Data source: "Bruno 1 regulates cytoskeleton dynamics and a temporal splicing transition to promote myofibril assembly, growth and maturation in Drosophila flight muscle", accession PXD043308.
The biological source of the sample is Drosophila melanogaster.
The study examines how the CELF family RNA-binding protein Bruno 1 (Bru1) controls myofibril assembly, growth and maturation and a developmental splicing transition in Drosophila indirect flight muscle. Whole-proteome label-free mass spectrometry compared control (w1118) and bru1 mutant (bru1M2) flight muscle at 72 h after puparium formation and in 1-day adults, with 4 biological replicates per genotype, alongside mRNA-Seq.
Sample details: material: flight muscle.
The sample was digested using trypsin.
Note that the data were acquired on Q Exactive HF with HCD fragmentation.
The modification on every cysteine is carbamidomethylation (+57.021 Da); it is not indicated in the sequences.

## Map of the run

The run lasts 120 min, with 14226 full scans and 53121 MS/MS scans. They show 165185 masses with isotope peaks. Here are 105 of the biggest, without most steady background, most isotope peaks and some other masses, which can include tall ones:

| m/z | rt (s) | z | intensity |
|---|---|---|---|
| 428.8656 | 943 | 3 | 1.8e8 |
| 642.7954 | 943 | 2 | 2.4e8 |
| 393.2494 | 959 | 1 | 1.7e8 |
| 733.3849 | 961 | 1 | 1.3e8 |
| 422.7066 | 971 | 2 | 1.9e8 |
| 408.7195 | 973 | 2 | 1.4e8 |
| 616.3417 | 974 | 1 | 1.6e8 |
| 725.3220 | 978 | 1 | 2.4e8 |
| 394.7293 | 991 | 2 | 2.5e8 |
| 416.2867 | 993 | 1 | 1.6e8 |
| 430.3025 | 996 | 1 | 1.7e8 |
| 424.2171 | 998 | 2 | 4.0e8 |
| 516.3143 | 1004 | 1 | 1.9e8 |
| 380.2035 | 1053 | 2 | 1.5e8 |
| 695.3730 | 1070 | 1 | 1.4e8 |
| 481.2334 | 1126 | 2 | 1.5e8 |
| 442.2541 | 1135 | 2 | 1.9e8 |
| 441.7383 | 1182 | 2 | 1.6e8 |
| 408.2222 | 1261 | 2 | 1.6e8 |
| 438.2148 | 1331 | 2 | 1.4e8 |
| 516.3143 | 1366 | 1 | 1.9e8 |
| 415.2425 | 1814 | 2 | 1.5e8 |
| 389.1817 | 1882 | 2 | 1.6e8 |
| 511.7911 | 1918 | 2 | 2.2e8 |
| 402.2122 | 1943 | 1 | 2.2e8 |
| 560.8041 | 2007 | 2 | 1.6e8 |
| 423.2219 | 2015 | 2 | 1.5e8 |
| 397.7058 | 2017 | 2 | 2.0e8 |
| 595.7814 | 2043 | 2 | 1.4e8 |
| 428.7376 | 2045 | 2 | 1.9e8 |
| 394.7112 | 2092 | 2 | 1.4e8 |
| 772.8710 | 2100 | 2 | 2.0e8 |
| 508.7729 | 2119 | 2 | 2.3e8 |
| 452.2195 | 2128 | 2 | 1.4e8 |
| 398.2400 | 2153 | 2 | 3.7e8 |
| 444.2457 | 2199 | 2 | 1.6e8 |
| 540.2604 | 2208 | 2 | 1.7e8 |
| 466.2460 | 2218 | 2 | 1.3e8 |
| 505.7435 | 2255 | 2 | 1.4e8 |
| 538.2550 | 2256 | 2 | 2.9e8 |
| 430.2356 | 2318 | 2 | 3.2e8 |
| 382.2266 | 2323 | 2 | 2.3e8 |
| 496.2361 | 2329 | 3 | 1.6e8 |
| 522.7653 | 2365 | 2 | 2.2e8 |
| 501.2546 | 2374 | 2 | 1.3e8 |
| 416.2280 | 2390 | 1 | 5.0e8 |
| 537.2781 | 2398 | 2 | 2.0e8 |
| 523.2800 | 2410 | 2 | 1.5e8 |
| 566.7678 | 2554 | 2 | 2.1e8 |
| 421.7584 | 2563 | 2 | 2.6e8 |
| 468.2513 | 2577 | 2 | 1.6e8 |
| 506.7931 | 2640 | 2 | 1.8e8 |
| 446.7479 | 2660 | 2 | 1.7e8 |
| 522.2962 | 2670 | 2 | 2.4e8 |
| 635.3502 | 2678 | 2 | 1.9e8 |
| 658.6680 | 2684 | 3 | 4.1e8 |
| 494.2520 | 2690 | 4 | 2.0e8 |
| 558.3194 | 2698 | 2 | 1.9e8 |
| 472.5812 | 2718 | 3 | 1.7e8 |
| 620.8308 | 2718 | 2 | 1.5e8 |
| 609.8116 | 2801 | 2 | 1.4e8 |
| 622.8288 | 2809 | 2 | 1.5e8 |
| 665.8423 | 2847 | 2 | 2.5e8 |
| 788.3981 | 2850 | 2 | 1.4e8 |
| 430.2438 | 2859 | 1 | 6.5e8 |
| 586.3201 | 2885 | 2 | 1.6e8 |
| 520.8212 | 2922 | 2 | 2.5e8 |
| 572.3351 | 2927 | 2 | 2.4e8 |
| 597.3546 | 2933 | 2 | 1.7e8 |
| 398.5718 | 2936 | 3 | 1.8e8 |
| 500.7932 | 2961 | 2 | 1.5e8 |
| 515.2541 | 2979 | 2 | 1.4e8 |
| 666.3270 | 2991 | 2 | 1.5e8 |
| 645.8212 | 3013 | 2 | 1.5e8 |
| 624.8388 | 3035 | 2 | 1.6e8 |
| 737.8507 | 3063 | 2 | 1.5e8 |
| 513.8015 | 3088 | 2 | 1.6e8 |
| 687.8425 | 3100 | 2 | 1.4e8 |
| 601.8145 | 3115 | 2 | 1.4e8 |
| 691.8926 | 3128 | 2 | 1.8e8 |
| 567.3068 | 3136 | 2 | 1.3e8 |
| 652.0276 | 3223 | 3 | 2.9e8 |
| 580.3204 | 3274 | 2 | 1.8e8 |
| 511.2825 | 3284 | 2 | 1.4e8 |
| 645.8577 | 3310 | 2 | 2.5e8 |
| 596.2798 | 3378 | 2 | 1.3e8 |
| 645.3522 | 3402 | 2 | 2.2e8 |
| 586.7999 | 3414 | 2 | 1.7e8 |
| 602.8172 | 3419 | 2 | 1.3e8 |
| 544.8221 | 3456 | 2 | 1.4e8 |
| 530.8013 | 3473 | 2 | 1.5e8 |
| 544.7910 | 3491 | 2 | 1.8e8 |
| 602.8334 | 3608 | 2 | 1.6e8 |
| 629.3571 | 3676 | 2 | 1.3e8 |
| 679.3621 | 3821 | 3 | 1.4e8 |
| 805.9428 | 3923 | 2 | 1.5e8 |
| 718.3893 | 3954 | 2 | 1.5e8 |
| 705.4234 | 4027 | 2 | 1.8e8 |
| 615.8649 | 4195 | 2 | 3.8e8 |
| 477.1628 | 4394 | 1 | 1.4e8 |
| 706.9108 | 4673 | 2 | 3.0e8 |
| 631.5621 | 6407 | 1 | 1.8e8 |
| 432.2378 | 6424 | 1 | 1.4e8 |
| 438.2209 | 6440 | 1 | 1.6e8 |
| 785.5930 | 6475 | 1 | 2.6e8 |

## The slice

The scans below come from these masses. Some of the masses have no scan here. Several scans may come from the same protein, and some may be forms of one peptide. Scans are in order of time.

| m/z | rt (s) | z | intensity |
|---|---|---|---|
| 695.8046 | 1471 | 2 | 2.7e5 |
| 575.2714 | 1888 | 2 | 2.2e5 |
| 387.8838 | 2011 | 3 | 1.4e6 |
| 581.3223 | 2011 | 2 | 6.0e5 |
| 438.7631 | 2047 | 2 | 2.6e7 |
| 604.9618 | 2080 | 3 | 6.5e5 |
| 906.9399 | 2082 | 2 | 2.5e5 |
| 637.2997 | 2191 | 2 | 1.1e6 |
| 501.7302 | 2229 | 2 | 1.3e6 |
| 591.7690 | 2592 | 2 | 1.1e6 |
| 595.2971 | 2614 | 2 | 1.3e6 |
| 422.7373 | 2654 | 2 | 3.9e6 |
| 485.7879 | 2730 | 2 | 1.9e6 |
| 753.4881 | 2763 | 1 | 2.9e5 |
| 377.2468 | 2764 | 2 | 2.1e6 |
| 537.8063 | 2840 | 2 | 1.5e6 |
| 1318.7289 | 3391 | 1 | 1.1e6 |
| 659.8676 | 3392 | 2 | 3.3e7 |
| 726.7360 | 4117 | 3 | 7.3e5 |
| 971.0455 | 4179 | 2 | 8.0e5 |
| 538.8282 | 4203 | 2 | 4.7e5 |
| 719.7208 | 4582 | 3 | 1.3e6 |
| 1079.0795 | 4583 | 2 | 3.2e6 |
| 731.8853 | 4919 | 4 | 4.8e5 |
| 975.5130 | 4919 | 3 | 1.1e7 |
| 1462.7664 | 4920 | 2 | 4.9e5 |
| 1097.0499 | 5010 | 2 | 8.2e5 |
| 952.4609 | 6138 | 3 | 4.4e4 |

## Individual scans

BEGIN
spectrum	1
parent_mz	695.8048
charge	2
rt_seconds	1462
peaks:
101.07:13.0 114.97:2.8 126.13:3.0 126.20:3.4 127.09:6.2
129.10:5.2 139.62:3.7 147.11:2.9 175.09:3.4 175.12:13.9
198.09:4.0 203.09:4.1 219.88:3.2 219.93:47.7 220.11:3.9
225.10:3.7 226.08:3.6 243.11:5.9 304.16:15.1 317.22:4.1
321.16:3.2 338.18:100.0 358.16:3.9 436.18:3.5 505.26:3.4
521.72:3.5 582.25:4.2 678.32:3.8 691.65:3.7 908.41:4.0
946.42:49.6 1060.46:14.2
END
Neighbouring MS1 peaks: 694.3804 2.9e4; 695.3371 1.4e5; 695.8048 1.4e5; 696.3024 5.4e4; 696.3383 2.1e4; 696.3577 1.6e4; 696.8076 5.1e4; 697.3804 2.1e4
Fragment ions: {"175.12": "y1+", "304.16": "y2+", "946.42": "y8+", "1060.46": "y9+", "203.09": "b2+", "175.09": "a2+", "101.07": "imm(Q)"}
Likeliest peptide: AMQNPNTTNDER
How sure: 85%
Other possibilities: none of these [15%]
Protein: carnitine O-palmitoyltransferase (whd, Q9V3K9)

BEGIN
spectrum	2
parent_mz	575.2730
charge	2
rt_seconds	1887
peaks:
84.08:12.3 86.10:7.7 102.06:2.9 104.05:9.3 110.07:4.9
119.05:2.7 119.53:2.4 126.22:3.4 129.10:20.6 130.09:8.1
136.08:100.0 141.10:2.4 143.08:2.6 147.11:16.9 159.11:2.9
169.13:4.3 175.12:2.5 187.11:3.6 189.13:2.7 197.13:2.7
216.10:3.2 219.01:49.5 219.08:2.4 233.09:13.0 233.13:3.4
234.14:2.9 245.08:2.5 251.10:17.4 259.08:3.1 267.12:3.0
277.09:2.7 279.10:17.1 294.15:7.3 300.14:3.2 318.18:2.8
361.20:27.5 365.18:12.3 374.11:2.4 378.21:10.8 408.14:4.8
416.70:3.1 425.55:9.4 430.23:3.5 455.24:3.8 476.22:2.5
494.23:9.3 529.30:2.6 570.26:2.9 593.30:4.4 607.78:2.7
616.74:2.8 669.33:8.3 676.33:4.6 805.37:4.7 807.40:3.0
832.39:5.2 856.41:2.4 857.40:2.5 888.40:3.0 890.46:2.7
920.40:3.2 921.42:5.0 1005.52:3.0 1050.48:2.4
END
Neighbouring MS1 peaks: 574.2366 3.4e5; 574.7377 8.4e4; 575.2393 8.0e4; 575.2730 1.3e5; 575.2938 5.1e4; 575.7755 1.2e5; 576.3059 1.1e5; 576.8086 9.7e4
Fragment ions: {"147.11": "y1+", "318.18": "y3+", "455.24": "y4+", "570.26": "y5+", "669.33": "y6+", "832.39": "y7+", "416.70": "y7++", "1050.48": "y9+", "187.11": "b2+", "129.10": "y1-H2O+", "130.09": "y1-NH3+", "300.14": "b3-H2O+", "159.11": "a2+", "84.08": "imm(K-NH3)", "104.05": "imm(M)", "110.07": "imm(H)", "136.08": "imm(Y)"}
Likeliest peptide: VSMYVDHNGK
How sure: 99%
Protein: Tumor suppressor protein 101 (TSG101, Q9VVA7)
Probably mixed in: YDEM[Oxidation]VEAM[Oxidation]K/2 at m/z 574.24, with b2+ 279.10, y2+ 294.15, y3+ 365.18, b3+ 408.14, y4+ 494.23, y5+ 593.30

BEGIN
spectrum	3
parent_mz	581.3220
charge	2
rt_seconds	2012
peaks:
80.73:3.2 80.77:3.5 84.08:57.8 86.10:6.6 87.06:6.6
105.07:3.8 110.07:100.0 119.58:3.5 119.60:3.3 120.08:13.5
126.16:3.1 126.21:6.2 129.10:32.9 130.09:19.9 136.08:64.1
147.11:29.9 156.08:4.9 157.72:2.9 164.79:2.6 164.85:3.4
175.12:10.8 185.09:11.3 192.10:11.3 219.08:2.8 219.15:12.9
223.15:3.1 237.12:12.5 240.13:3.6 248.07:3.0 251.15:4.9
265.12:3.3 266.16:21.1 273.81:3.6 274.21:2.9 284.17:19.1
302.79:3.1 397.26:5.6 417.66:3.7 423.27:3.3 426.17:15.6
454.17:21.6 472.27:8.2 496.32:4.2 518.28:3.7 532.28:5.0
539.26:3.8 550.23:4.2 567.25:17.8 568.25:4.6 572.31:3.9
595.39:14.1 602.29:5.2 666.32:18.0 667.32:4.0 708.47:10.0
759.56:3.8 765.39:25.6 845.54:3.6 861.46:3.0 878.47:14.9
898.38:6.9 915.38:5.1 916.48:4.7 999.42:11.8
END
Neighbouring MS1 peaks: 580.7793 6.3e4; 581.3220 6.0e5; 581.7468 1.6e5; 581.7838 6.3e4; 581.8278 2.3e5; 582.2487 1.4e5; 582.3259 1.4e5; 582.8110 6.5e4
Fragment ions: {"147.11": "y1+", "284.17": "y2+", "397.26": "y3+", "496.32": "y4+", "595.39": "y5+", "708.47": "y6+", "845.54": "y7+", "423.27": "y7++", "454.17": "b4+", "567.25": "b5+", "666.32": "b6+", "765.39": "b7+", "878.47": "b8+", "129.10": "y1-H2O+", "130.09": "y1-NH3+", "266.16": "y2-H2O+", "426.17": "a4+", "539.26": "a5+", "572.31": "parent-H2O++", "223.15": "internal-HI-CO", "251.15": "internal-HI", "84.08": "imm(K-NH3)", "86.10": "imm(L/I)", "87.06": "imm(N)", "110.07": "imm(H)"}
Likeliest peptide: DSNHIVVLHK
How sure: 99%
Protein: carnitine O-palmitoyltransferase (whd, Q9V3K9)

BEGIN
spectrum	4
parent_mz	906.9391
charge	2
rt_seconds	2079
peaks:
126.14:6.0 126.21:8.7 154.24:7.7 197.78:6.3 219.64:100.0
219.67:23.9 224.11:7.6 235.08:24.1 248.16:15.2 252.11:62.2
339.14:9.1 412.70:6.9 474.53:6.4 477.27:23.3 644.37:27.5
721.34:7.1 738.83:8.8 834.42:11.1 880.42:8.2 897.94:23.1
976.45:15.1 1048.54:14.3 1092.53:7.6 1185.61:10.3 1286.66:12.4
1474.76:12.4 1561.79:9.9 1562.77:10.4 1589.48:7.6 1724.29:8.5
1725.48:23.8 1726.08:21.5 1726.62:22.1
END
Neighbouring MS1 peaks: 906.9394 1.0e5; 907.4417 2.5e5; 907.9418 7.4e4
Fragment ions: {"248.16": "y2+", "477.27": "y5+", "721.34": "y7+", "834.42": "y8+", "1048.54": "y10+", "1185.61": "y11+", "1286.66": "y12+", "1474.76": "y14+", "1561.79": "y15+", "252.11": "b2+", "339.14": "b3+", "1092.53": "b10+", "235.08": "b2-NH3+", "738.83": "b14-H2O++", "224.11": "a2+", "897.94": "parent-H2O++"}
Likeliest peptide: NHSSTTHTILEDSAATK
How sure: 99%
Protein: Sarcolemmal membrane-associated protein (CG17494-RB, B5RJH6)

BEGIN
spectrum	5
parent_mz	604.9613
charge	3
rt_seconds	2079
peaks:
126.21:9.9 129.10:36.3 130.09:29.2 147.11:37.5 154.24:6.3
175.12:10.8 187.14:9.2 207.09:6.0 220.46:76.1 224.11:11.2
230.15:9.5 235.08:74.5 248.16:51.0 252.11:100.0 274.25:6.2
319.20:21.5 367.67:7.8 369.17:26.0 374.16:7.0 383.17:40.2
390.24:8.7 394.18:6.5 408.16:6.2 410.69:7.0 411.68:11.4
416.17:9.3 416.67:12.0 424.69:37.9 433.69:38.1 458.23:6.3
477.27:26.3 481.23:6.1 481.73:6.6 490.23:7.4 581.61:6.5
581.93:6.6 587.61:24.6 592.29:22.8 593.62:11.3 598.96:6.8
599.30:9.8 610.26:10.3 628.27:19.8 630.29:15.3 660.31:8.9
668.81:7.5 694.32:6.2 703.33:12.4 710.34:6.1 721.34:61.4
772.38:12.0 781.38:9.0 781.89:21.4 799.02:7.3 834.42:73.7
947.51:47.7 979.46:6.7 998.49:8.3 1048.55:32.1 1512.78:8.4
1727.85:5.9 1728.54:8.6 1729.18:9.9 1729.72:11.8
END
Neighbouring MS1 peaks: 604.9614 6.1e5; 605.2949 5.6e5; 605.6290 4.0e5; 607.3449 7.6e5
The same neutral mass as scan 4, in a different charge state and at about the same time. The peaks in common include that scan's b2+, y2+, y5+, y7+, y8+ and y10+.
Fragment ions: {"147.11": "y1+", "248.16": "y2+", "319.20": "y3+", "390.24": "y4+", "477.27": "y5+", "592.29": "y6+", "721.34": "y7+", "834.42": "y8+", "947.51": "y9+", "1048.55": "y10+", "781.38": "y15++", "252.11": "b2+", "628.27": "b6+", "383.17": "b7++", "433.69": "b8++", "979.46": "b9+", "490.23": "b9++", "668.81": "b12++", "129.10": "y1-H2O+", "130.09": "y1-NH3+", "230.15": "y2-H2O+", "703.33": "y7-H2O+", "772.38": "y15-H2O++", "235.08": "b2-NH3+", "408.16": "b4-H2O+", "610.26": "b6-H2O+", "374.16": "b7-H2O++", "424.69": "b8-H2O++", "481.23": "b9-H2O++", "481.73": "b9-NH3++", "224.11": "a2+", "598.96": "parent-H2O+++", "599.30": "parent-H2O+++ M+1"}
Likeliest peptide: NHSSTTHTILEDSAATK
How sure: 99%
Protein: Sarcolemmal membrane-associated protein (CG17494-RB, B5RJH6)

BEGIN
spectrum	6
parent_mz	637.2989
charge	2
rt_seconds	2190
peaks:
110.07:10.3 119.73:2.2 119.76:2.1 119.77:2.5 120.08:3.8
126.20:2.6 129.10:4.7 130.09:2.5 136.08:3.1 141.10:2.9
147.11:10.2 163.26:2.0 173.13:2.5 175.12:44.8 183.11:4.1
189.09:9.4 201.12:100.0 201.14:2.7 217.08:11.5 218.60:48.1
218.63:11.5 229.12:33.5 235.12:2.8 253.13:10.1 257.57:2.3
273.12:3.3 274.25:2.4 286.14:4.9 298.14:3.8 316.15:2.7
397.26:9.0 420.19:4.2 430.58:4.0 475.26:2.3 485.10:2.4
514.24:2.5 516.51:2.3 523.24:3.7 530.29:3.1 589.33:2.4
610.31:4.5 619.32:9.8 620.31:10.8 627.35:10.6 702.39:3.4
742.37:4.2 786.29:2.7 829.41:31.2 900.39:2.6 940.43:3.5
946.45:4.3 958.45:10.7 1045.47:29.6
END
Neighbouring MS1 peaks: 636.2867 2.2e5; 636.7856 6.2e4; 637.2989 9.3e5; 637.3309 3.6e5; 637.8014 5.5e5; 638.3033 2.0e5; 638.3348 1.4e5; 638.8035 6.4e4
Fragment ions: {"147.11": "y1+", "397.26": "y3+", "627.35": "y5+", "742.37": "y6+", "829.41": "y7+", "958.45": "y8+", "1045.47": "y9+", "523.24": "y9++", "229.12": "b2+", "316.15": "b3+", "129.10": "y1-H2O+", "130.09": "y1-NH3+", "610.31": "y5-NH3+", "940.43": "y8-H2O+", "514.24": "y9-H2O++", "298.14": "b3-H2O+", "201.12": "a2+", "189.09": "internal-SE-CO", "217.08": "internal-SE", "110.07": "imm(H)"}
Likeliest peptide: DLSESDTEHLK
How sure: 99%
Protein: Sarcolemmal membrane-associated protein (CG17494-RB, B5RJH6)

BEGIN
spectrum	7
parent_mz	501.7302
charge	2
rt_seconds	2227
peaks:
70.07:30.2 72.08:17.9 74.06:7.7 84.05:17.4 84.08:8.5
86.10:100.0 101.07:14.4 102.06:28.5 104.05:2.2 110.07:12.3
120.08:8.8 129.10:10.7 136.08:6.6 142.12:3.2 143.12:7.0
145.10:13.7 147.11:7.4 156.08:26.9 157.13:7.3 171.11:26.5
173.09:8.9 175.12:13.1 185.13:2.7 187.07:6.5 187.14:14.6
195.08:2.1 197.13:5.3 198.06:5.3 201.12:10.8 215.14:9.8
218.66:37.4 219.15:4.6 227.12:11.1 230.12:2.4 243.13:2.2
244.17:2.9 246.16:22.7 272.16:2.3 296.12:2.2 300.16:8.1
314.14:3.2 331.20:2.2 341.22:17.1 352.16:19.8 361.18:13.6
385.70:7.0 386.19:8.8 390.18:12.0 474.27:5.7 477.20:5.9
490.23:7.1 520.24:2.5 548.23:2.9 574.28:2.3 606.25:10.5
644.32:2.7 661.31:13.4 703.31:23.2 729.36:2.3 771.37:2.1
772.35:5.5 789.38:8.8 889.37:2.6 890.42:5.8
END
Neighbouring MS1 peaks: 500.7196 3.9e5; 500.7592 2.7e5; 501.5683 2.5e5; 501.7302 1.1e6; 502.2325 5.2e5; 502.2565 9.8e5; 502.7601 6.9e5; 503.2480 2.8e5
Fragment ions: {"156.08": "y1+", "227.12": "y2+", "390.18": "y3+", "606.25": "y5+", "703.31": "y6+", "352.16": "y6++", "889.37": "y8+", "171.11": "b2+", "300.16": "b3+", "143.12": "a2+", "272.16": "a3+", "187.07": "internal-GE", "296.12": "internal-EPS-H2O", "314.14": "internal-EPS", "477.20": "internal-PSEY", "548.23": "internal-PSEYA", "70.07": "imm(P)", "84.05": "imm(E-H2O)", "86.10": "imm(L/I)", "102.06": "imm(E)", "110.07": "imm(H)", "136.08": "imm(Y)"}
Likeliest peptide: LGEPSEYAH
How sure: 99%
Protein: 3-hydroxyacyl-CoA dehydrogenase type-2 (scu, O18404)

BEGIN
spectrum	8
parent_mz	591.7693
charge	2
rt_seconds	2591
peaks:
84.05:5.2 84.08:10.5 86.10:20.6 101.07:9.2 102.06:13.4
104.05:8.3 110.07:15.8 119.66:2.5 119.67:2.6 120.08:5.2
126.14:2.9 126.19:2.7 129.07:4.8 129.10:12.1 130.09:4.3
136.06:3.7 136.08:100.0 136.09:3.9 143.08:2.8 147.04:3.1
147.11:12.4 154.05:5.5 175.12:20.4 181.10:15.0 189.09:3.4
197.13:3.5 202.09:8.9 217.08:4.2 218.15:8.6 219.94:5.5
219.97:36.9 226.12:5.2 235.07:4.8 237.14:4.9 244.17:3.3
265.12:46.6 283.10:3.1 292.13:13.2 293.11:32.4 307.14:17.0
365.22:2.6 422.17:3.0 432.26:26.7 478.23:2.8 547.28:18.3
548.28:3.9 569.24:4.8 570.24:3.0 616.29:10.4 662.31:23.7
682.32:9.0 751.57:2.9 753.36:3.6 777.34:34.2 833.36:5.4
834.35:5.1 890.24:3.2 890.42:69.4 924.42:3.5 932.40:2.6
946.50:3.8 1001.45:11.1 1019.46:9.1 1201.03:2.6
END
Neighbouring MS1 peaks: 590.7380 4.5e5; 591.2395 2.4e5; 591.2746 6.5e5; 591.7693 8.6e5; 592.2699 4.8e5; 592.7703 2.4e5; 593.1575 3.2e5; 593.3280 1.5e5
Fragment ions: {"147.11": "y1+", "307.14": "y2+", "422.17": "y3+", "569.24": "y4+", "682.32": "y5+", "753.36": "y6+", "924.42": "y8+", "129.07": "b2+", "129.10": "y1-H2O+", "130.09": "y1-NH3+", "101.07": "a2+", "84.05": "imm(E-H2O)", "84.08": "imm(K-NH3)", "86.10": "imm(L/I)", "102.06": "imm(E)", "120.08": "imm(F)"}
Likeliest peptide: AGEGNAIFDCK picked at isotope +1
How sure: 90%
Protein: Sarcolemmal membrane-associated protein (CG17494-RB, B5RJH6)

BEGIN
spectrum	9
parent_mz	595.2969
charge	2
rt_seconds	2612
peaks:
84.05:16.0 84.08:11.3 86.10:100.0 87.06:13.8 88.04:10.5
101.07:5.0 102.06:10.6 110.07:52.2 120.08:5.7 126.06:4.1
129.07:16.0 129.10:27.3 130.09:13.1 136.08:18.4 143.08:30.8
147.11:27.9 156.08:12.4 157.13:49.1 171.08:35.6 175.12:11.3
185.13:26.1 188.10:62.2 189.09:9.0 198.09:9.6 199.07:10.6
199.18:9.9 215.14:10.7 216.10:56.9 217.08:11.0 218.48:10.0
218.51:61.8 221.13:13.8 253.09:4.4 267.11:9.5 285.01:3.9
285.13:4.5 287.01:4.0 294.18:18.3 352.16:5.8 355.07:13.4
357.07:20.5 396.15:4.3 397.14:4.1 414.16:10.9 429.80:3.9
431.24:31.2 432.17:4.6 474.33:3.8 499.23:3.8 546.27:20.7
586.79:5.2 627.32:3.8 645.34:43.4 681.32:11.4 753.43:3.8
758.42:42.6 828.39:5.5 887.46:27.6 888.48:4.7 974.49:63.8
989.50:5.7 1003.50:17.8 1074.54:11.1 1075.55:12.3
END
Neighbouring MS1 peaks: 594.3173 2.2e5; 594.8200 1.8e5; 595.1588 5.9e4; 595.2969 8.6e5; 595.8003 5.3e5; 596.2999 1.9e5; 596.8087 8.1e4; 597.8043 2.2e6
Fragment ions: {"147.11": "y1+", "294.18": "y2+", "431.24": "y3+", "546.27": "y4+", "645.34": "y5+", "758.42": "y6+", "887.46": "y7+", "974.49": "y8+", "1075.55": "y9+", "216.10": "b2+", "432.17": "b4+", "129.10": "y1-H2O+", "130.09": "y1-NH3+", "627.32": "y5-H2O+", "198.09": "b2-H2O+", "199.07": "b2-NH3+", "414.16": "b4-H2O+", "87.06": "a1+", "188.10": "a2+", "171.08": "internal-TS-H2O", "189.09": "internal-TS", "217.08": "internal-SE", "253.09": "internal-DH", "285.13": "internal-HF", "352.16": "internal-VDH", "499.23": "internal-VDHF", "84.05": "imm(E-H2O)", "84.08": "imm(K-NH3)", "86.10": "imm(L/I)", "88.04": "imm(D)", "102.06": "imm(E)", "110.07": "imm(H)", "120.08": "imm(F)"}
Likeliest peptide: NTSEIVDHFK
How sure: 99%
Protein: Sarcolemmal membrane-associated protein (CG17494-RB, B5RJH6)

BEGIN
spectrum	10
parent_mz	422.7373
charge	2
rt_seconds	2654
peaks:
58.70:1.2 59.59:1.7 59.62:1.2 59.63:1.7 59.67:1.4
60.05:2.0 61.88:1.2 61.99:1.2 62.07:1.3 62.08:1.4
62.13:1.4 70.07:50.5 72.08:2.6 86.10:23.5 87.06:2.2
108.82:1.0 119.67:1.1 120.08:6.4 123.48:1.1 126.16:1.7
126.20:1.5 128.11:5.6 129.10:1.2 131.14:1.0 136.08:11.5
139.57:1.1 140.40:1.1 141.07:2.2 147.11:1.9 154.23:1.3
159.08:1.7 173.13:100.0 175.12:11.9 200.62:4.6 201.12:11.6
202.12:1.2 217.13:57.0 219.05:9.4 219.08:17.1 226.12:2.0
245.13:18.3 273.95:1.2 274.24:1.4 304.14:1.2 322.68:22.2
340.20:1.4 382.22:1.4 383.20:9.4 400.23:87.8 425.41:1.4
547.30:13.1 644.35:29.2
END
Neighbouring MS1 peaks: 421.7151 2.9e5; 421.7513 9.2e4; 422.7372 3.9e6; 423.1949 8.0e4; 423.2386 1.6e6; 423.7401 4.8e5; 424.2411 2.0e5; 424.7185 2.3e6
Fragment ions: {"175.12": "y1+", "400.23": "y3+", "547.30": "y4+", "644.35": "y5+", "322.68": "y5++", "201.12": "b2+", "382.22": "y3-H2O+", "383.20": "y3-NH3+", "60.05": "a1+", "173.13": "a2+", "217.13": "internal-PF-CO", "226.12": "internal-PQ", "245.13": "internal-PF", "70.07": "imm(P)", "86.10": "imm(L/I)", "120.08": "imm(F)"}
Likeliest peptide: SIPFPQR
How sure: 90%
Protein: 3-hydroxyacyl-CoA dehydrogenase type-2 (scu, O18404)

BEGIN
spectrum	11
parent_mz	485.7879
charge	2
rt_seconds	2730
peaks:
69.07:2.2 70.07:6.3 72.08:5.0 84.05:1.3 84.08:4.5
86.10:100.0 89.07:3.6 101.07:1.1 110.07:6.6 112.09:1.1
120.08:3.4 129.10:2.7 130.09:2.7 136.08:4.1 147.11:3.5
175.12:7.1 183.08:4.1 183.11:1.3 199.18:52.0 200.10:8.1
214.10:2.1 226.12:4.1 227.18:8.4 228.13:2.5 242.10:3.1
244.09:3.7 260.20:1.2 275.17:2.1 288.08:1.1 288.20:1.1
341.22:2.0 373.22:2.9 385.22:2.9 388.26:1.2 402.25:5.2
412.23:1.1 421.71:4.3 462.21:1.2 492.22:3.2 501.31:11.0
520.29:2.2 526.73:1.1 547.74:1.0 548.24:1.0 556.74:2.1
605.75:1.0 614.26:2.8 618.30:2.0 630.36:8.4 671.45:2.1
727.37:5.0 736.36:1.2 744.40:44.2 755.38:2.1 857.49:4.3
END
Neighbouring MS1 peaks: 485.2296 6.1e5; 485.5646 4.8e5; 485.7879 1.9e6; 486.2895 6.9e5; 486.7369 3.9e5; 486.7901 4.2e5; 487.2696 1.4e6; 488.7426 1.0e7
Fragment ions: {"175.12": "y1+", "288.20": "y2+", "402.25": "y3+", "501.31": "y4+", "630.36": "y5+", "744.40": "y6+", "857.49": "y7+", "227.18": "b2+", "341.22": "b3+", "385.22": "y3-NH3+", "727.37": "y6-NH3+", "199.18": "a2+", "228.13": "internal-IN", "244.09": "internal-NE", "72.08": "imm(V)", "84.05": "imm(E-H2O)", "86.10": "imm(L/I)", "112.09": "imm(R-NH3)"}
Likeliest peptide: LINEVNLR
How sure: 99%
Protein: carnitine O-palmitoyltransferase (whd, Q9V3K9)

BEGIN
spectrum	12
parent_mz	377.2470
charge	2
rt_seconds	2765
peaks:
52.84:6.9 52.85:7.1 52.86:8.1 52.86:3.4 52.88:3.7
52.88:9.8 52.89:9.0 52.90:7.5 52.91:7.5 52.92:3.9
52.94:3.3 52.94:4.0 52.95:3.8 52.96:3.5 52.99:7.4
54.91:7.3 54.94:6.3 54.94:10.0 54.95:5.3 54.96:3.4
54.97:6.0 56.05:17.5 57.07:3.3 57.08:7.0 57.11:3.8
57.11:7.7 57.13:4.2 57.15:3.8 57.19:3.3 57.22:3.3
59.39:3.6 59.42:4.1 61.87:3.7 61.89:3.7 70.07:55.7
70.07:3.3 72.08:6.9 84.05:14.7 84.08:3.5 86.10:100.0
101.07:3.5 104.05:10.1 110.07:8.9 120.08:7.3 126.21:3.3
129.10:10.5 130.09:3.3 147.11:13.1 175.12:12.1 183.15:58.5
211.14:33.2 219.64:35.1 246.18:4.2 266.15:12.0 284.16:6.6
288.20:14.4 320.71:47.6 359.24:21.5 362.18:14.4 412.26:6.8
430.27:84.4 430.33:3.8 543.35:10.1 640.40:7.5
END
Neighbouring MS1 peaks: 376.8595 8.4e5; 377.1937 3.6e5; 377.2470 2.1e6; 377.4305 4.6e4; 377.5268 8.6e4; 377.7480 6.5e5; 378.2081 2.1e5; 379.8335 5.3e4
Fragment ions: {"147.11": "y1+", "246.18": "y2+", "430.27": "y4+", "543.35": "y5+", "640.40": "y6+", "320.71": "y6++", "211.14": "b2+", "129.10": "y1-H2O+", "130.09": "y1-NH3+", "412.26": "y4-H2O+", "183.15": "a2+", "266.15": "internal-PSV-H2O", "284.16": "internal-PSV", "70.07": "imm(P)", "72.08": "imm(V)", "84.08": "imm(K-NH3)", "86.10": "imm(L/I)"}
Likeliest peptide: LPLPSVK
How sure: 98%
Protein: carnitine O-palmitoyltransferase (whd, Q9V3K9)

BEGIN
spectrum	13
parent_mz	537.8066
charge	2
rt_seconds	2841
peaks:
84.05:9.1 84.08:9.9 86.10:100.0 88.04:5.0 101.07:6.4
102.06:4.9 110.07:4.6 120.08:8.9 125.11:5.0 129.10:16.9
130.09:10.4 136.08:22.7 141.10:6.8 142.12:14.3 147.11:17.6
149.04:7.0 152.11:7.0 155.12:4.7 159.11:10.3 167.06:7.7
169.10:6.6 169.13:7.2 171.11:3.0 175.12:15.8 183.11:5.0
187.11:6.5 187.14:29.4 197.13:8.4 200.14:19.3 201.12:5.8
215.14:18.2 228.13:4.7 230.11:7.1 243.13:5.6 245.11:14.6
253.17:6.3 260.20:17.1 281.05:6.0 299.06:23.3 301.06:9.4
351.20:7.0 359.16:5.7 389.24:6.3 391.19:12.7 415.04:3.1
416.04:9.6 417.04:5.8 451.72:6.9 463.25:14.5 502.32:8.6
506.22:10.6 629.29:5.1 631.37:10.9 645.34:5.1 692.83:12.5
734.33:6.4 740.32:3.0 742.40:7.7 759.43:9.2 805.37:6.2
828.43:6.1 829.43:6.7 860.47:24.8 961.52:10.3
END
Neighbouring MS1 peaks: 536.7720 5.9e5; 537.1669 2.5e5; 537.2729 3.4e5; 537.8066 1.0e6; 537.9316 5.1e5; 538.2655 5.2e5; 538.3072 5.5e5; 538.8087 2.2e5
Fragment ions: {"147.11": "y1+", "260.20": "y2+", "389.24": "y3+", "502.32": "y4+", "631.37": "y5+", "759.43": "y6+", "860.47": "y7+", "961.52": "y8+", "215.14": "b2+", "129.10": "y1-H2O+", "130.09": "y1-NH3+", "742.40": "y6-NH3+", "197.13": "b2-H2O+", "187.14": "a2+", "359.16": "internal-TQE", "84.05": "imm(E-H2O)", "84.08": "imm(K-NH3)", "86.10": "imm(L/I)", "101.07": "imm(Q)", "102.06": "imm(E)"}
Likeliest peptide: LTTQELELK
How sure: 99%
Protein: Sarcolemmal membrane-associated protein (CG17494-RB, B5RJH6)

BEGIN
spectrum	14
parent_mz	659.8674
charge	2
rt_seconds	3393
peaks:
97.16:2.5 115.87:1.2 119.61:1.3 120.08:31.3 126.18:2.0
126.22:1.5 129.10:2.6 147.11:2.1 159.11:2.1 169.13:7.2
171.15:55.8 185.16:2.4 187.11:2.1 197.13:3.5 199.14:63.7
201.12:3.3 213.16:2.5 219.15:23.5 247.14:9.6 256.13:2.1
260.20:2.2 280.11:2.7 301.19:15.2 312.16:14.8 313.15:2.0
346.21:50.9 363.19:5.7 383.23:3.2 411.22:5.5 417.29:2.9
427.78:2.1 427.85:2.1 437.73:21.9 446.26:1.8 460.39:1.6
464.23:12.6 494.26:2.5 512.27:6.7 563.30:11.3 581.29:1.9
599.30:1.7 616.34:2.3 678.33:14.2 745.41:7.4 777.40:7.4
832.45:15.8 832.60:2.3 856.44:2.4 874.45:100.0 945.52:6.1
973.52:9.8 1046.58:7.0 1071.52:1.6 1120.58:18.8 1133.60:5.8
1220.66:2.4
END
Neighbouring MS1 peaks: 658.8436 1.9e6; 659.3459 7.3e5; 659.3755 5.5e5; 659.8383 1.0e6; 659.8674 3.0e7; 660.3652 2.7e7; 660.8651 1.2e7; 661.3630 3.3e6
Fragment ions: {"147.11": "y1+", "363.19": "y3+", "464.23": "y4+", "563.30": "y5+", "678.33": "y6+", "777.40": "y7+", "874.45": "y8+", "437.73": "y8++", "973.52": "y9+", "1120.58": "y10+", "199.14": "b2+", "346.21": "b3+", "129.10": "y1-H2O+", "856.44": "y8-H2O+", "171.15": "a2+", "169.13": "internal-VP-CO", "197.13": "internal-VP", "201.12": "internal-VT", "219.15": "internal-VF-CO", "247.14": "internal-VF", "312.16": "internal-PVD", "411.22": "internal-VPVD", "512.27": "internal-PVDVT", "599.30": "internal-PVDVTS", "120.08": "imm(F)"}
Likeliest peptide: VVFVPVDVTSEK
How sure: 99%
Protein: 3-hydroxyacyl-CoA dehydrogenase type-2 (scu, O18404)
Probably mixed in: VSSTLSGLEGELK/2 at m/z 660.36, with b2+ 187.11, y2+ 260.20, y4+ 446.26, b8+ 745.41, y8+ 832.45, y9+ 945.52, y11+ 1133.60

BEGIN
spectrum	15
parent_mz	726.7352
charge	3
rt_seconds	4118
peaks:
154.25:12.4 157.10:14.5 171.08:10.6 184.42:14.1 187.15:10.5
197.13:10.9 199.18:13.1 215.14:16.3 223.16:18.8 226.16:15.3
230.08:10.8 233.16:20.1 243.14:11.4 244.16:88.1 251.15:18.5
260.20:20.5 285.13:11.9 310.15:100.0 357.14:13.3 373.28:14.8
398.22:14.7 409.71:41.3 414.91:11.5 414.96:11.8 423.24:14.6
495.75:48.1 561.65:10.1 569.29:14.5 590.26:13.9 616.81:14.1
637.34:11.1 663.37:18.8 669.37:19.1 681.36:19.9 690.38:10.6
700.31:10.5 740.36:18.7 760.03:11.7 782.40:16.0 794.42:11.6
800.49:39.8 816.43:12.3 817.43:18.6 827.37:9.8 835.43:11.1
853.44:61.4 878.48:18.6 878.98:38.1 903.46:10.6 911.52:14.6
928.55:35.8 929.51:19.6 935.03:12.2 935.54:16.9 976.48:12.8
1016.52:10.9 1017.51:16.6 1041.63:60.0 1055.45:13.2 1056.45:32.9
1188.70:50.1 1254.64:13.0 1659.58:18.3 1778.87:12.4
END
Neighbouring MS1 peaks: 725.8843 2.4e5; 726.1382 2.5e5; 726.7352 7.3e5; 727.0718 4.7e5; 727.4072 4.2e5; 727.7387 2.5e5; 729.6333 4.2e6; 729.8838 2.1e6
Fragment ions: {"260.20": "y2+", "373.28": "y3+", "187.15": "y3++", "800.49": "y7+", "928.55": "y8+", "1041.63": "y9+", "1188.70": "y10+", "663.37": "y11++", "878.48": "y15++", "935.03": "y16++", "310.15": "b3+", "423.24": "b4+", "740.36": "b7+", "853.44": "b8+", "495.75": "b9++", "569.29": "b10++", "782.40": "b14++", "903.46": "b16++", "911.52": "y8-NH3+", "835.43": "b8-H2O+", "681.36": "b12-NH3++", "197.13": "internal-LT-H2O", "215.14": "internal-LT", "223.16": "internal-HL-CO", "243.14": "internal-EI", "251.15": "internal-HL", "285.13": "internal-HF", "398.22": "internal-IHF", "878.98": "y15++ M+1", "935.54": "y16++ M+1"}
Likeliest peptide: TAHLTSEIHFLQGQIELLK
How sure: 99%
Protein: Sarcolemmal membrane-associated protein (CG17494-RB, B5RJH6)

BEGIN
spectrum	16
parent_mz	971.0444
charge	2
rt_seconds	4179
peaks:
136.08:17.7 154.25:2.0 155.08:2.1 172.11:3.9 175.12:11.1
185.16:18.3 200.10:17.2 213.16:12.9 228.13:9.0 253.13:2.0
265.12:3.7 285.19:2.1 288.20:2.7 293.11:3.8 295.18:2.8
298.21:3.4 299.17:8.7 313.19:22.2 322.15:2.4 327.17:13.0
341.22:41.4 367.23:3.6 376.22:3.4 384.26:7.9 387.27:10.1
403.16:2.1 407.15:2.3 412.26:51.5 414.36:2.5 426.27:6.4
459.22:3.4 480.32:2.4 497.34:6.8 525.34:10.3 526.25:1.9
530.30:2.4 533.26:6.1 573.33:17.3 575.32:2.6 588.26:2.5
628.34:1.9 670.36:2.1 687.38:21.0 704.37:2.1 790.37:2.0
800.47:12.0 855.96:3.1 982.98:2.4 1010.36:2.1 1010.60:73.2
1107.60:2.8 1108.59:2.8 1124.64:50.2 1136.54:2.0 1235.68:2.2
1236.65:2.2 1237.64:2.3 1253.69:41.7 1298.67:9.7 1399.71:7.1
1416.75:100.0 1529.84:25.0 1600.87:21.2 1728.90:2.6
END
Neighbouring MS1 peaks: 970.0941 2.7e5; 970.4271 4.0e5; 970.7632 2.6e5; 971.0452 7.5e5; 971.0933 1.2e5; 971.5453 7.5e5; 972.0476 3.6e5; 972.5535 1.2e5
Fragment ions: {"175.12": "y1+", "288.20": "y2+", "387.27": "y3+", "573.33": "y5+", "687.38": "y6+", "800.47": "y7+", "1010.60": "y9+", "1124.64": "y10+", "1253.69": "y11+", "1416.75": "y12+", "1529.84": "y13+", "1600.87": "y14+", "213.16": "b2+", "341.22": "b3+", "412.26": "b4+", "525.34": "b5+", "1235.68": "y11-H2O+", "1236.65": "y11-NH3+", "1399.71": "y12-NH3+", "855.96": "y15-H2O++", "185.16": "a2+", "384.26": "a4+", "497.34": "a5+", "172.11": "internal-QA-CO", "200.10": "internal-QA", "228.13": "internal-VQ", "265.12": "internal-YE-CO", "293.11": "internal-YE", "299.17": "internal-VQA", "313.19": "internal-QAI", "407.15": "internal-YEN", "136.08": "imm(Y)"}
Likeliest peptide: LVQAIYENPLLNGEVIR
How sure: 99%
Protein: 3-hydroxyacyl-CoA dehydrogenase type-2 (scu, O18404)

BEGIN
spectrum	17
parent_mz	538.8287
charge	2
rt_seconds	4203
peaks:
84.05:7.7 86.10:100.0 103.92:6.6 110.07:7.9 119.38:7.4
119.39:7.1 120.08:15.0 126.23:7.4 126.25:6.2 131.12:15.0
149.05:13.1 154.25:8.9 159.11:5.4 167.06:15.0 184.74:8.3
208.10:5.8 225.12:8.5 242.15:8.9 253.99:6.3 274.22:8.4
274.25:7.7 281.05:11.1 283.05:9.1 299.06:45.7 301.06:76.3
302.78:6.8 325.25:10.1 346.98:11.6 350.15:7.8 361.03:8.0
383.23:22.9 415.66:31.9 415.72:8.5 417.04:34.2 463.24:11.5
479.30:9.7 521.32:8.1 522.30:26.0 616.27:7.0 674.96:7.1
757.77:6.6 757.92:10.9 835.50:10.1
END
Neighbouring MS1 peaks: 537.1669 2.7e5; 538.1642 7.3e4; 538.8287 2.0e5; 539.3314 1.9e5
Fragment ions: nothing assigned
Likeliest peptide: unknown

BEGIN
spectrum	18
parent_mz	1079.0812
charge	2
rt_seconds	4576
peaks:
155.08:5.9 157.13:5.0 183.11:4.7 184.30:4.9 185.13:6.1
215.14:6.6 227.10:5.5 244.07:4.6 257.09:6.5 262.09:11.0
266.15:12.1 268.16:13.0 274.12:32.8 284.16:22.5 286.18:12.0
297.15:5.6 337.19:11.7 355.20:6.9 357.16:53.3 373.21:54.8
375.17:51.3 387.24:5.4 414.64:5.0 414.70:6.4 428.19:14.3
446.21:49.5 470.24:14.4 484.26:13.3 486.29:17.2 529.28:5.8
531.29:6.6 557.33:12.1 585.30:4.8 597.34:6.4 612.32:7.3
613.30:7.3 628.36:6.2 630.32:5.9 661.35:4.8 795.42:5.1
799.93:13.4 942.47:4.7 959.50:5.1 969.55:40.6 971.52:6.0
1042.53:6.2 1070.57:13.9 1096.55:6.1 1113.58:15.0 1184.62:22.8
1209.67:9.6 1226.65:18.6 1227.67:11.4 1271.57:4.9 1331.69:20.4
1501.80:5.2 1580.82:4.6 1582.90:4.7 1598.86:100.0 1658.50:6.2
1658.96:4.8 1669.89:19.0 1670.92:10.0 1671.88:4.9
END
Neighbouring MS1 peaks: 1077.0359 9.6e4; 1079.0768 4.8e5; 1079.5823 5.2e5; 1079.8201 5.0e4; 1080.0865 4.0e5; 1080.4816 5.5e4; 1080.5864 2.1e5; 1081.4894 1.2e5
Fragment ions: {"373.21": "y3+", "486.29": "y4+", "557.33": "y5+", "628.36": "y6+", "969.55": "y9+", "1070.57": "y10+", "1184.62": "y11+", "1331.69": "y12+", "1501.80": "y14+", "1598.86": "y15+", "799.93": "y15++", "1669.89": "y16+", "274.12": "b2+", "375.17": "b3+", "1671.88": "b16+", "355.20": "y3-H2O+", "1580.82": "y15-H2O+", "357.16": "b3-H2O+", "470.24": "b4-H2O+", "155.08": "internal-PG", "157.13": "internal-IA-CO", "185.13": "internal-IA", "215.14": "internal-TI", "227.10": "internal-PE", "244.07": "internal-CT-H2O", "262.09": "internal-CT", "268.16": "internal-PGL", "286.18": "internal-TIA", "446.21": "internal-CTIA", "484.26": "internal-PMLAA", "529.28": "internal-PGLFN", "597.34": "internal-PMLAAL", "630.32": "internal-PGLFNT"}
Likeliest peptide: ICTIAPGLFNTPMLAALPEK
How sure: 99%
Protein: 3-hydroxyacyl-CoA dehydrogenase type-2 (scu, O18404)

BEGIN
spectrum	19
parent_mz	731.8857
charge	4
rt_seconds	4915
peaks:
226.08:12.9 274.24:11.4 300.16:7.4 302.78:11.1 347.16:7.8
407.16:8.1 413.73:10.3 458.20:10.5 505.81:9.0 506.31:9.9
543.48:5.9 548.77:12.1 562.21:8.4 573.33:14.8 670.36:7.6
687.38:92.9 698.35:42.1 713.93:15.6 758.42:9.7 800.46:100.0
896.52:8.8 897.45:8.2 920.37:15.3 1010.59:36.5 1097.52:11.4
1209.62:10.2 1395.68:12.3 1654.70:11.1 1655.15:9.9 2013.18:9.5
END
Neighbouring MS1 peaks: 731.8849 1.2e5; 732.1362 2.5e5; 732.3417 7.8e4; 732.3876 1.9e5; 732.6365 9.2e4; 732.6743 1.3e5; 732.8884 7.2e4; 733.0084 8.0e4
Compared with scan 16, the neutral mass is about 983.44 Da heavier. Recurring here: scan 16's y5+, y6+, y7+ and y9+. Shifted by that mass: scan 16's b4+ to 1395.68 (b13+ here).
Fragment ions: {"573.33": "y5+", "687.38": "y6+", "800.46": "y7+", "1010.59": "y9+", "505.81": "y9++", "300.16": "b3+", "1097.52": "b10+", "1395.68": "b13+", "698.35": "b13++", "670.36": "y6-NH3+", "896.52": "y8-NH3+", "407.16": "internal-YEN", "506.31": "y9++ M+1"}
Likeliest peptide: LGEPSEYAHLVQAIYENPLLNGEVIR
How sure: 90%
Protein: 3-hydroxyacyl-CoA dehydrogenase type-2 (scu, O18404)

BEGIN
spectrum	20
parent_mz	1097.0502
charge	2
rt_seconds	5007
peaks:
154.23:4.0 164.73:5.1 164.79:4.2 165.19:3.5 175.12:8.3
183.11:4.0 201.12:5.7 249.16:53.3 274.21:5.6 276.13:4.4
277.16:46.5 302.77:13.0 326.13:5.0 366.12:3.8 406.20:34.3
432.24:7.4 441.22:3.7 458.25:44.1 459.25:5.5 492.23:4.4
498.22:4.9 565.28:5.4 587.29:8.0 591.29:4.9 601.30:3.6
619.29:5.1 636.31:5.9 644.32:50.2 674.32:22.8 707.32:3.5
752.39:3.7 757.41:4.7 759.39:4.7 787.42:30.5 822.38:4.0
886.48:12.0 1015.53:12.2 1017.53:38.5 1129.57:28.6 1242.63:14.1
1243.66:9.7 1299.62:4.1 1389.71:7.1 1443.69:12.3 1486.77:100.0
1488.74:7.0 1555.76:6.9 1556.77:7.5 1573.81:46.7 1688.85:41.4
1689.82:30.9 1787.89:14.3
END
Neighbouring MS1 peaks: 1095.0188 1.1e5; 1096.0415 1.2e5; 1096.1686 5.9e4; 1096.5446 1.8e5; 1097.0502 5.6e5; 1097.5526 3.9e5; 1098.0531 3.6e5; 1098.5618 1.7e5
Fragment ions: {"175.12": "y1+", "458.25": "y3+", "587.29": "y4+", "674.32": "y5+", "787.42": "y6+", "886.48": "y7+", "1015.53": "y8+", "1129.57": "y9+", "565.28": "y9++", "1242.63": "y10+", "1389.71": "y11+", "1486.77": "y12+", "1573.81": "y13+", "1688.85": "y14+", "1787.89": "y15+", "277.16": "b2+", "406.20": "b3+", "707.32": "b6+", "441.22": "y3-NH3+", "1555.76": "y13-H2O+", "1556.77": "y13-NH3+", "249.16": "a2+", "183.11": "internal-LS-H2O", "201.12": "internal-LS"}
Likeliest peptide: YLEVDSPFLNEVLSEPWR
How sure: 99%
Protein: carnitine O-palmitoyltransferase (whd, Q9V3K9)

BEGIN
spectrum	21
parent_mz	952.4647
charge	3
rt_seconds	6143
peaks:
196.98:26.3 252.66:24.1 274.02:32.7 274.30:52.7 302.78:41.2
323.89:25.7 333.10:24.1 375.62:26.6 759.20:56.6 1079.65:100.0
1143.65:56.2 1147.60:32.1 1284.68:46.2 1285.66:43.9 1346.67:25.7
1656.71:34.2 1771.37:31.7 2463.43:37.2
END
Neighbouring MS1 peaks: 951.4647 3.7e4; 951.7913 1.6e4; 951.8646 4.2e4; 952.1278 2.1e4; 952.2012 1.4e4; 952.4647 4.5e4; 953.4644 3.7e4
Fragment ions: nothing assigned
Likeliest peptide: unknown

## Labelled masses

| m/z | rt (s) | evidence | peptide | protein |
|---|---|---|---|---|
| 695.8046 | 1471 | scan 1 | AMQNPNTTNDER | whd |
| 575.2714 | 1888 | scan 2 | VSMYVDHNGK | TSG101 |
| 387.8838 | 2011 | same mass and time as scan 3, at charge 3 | DSNHIVVLHK | whd |
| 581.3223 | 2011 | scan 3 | DSNHIVVLHK | whd |
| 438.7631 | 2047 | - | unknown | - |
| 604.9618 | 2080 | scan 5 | NHSSTTHTILEDSAATK | Sarcolemmal membrane-associated protein (B5RJH6) |
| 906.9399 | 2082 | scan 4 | NHSSTTHTILEDSAATK | Sarcolemmal membrane-associated protein (B5RJH6) |
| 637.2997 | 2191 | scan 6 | DLSESDTEHLK | Sarcolemmal membrane-associated protein (B5RJH6) |
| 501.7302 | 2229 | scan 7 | LGEPSEYAH | scu |
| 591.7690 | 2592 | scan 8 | AGEGNAIFDCK picked at isotope +1 | Sarcolemmal membrane-associated protein (B5RJH6) |
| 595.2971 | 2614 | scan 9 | NTSEIVDHFK | Sarcolemmal membrane-associated protein (B5RJH6) |
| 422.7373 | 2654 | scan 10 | SIPFPQR | scu |
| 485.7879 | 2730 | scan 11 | LINEVNLR | whd |
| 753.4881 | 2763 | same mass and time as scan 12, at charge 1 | LPLPSVK | whd |
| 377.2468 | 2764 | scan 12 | LPLPSVK | whd |
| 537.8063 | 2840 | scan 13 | LTTQELELK | Sarcolemmal membrane-associated protein (B5RJH6) |
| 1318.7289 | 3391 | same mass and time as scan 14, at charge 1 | VVFVPVDVTSEK | scu |
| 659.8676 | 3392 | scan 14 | VVFVPVDVTSEK | scu |
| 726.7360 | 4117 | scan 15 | TAHLTSEIHFLQGQIELLK | Sarcolemmal membrane-associated protein (B5RJH6) |
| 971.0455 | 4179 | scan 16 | LVQAIYENPLLNGEVIR | scu |
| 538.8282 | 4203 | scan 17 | unknown | - |
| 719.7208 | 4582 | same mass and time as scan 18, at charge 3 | ICTIAPGLFNTPMLAALPEK | scu |
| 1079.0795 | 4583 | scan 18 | ICTIAPGLFNTPMLAALPEK | scu |
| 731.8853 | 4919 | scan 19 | LGEPSEYAHLVQAIYENPLLNGEVIR | scu |
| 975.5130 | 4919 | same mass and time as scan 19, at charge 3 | LGEPSEYAHLVQAIYENPLLNGEVIR | scu |
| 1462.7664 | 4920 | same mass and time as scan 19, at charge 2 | LGEPSEYAHLVQAIYENPLLNGEVIR | scu |
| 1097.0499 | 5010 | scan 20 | YLEVDSPFLNEVLSEPWR | whd |
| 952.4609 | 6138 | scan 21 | unknown | - |

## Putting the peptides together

- Scans 1, 3, 11, 12 and 20: 5 peptides of carnitine O-palmitoyltransferase (whd, Q9V3K9). These scans cover residues 174-180, 329-338, 537-544, 615-626 and 663-680 of its 782 residues.
- Scans 4, 5, 6, 8, 9, 13 and 15: 6 peptides of Sarcolemmal membrane-associated protein (CG17494-RB, B5RJH6). These scans cover residues 276-286, 565-573, 585-595, 719-745 and 790-808 of its 927 residues.
- Scans 7, 10, 14, 16, 18 and 19: 6 peptides of 3-hydroxyacyl-CoA dehydrogenase type-2 (scu, O18404). These scans cover residues 52-63, 187-206 and 214-246 of its 255 residues.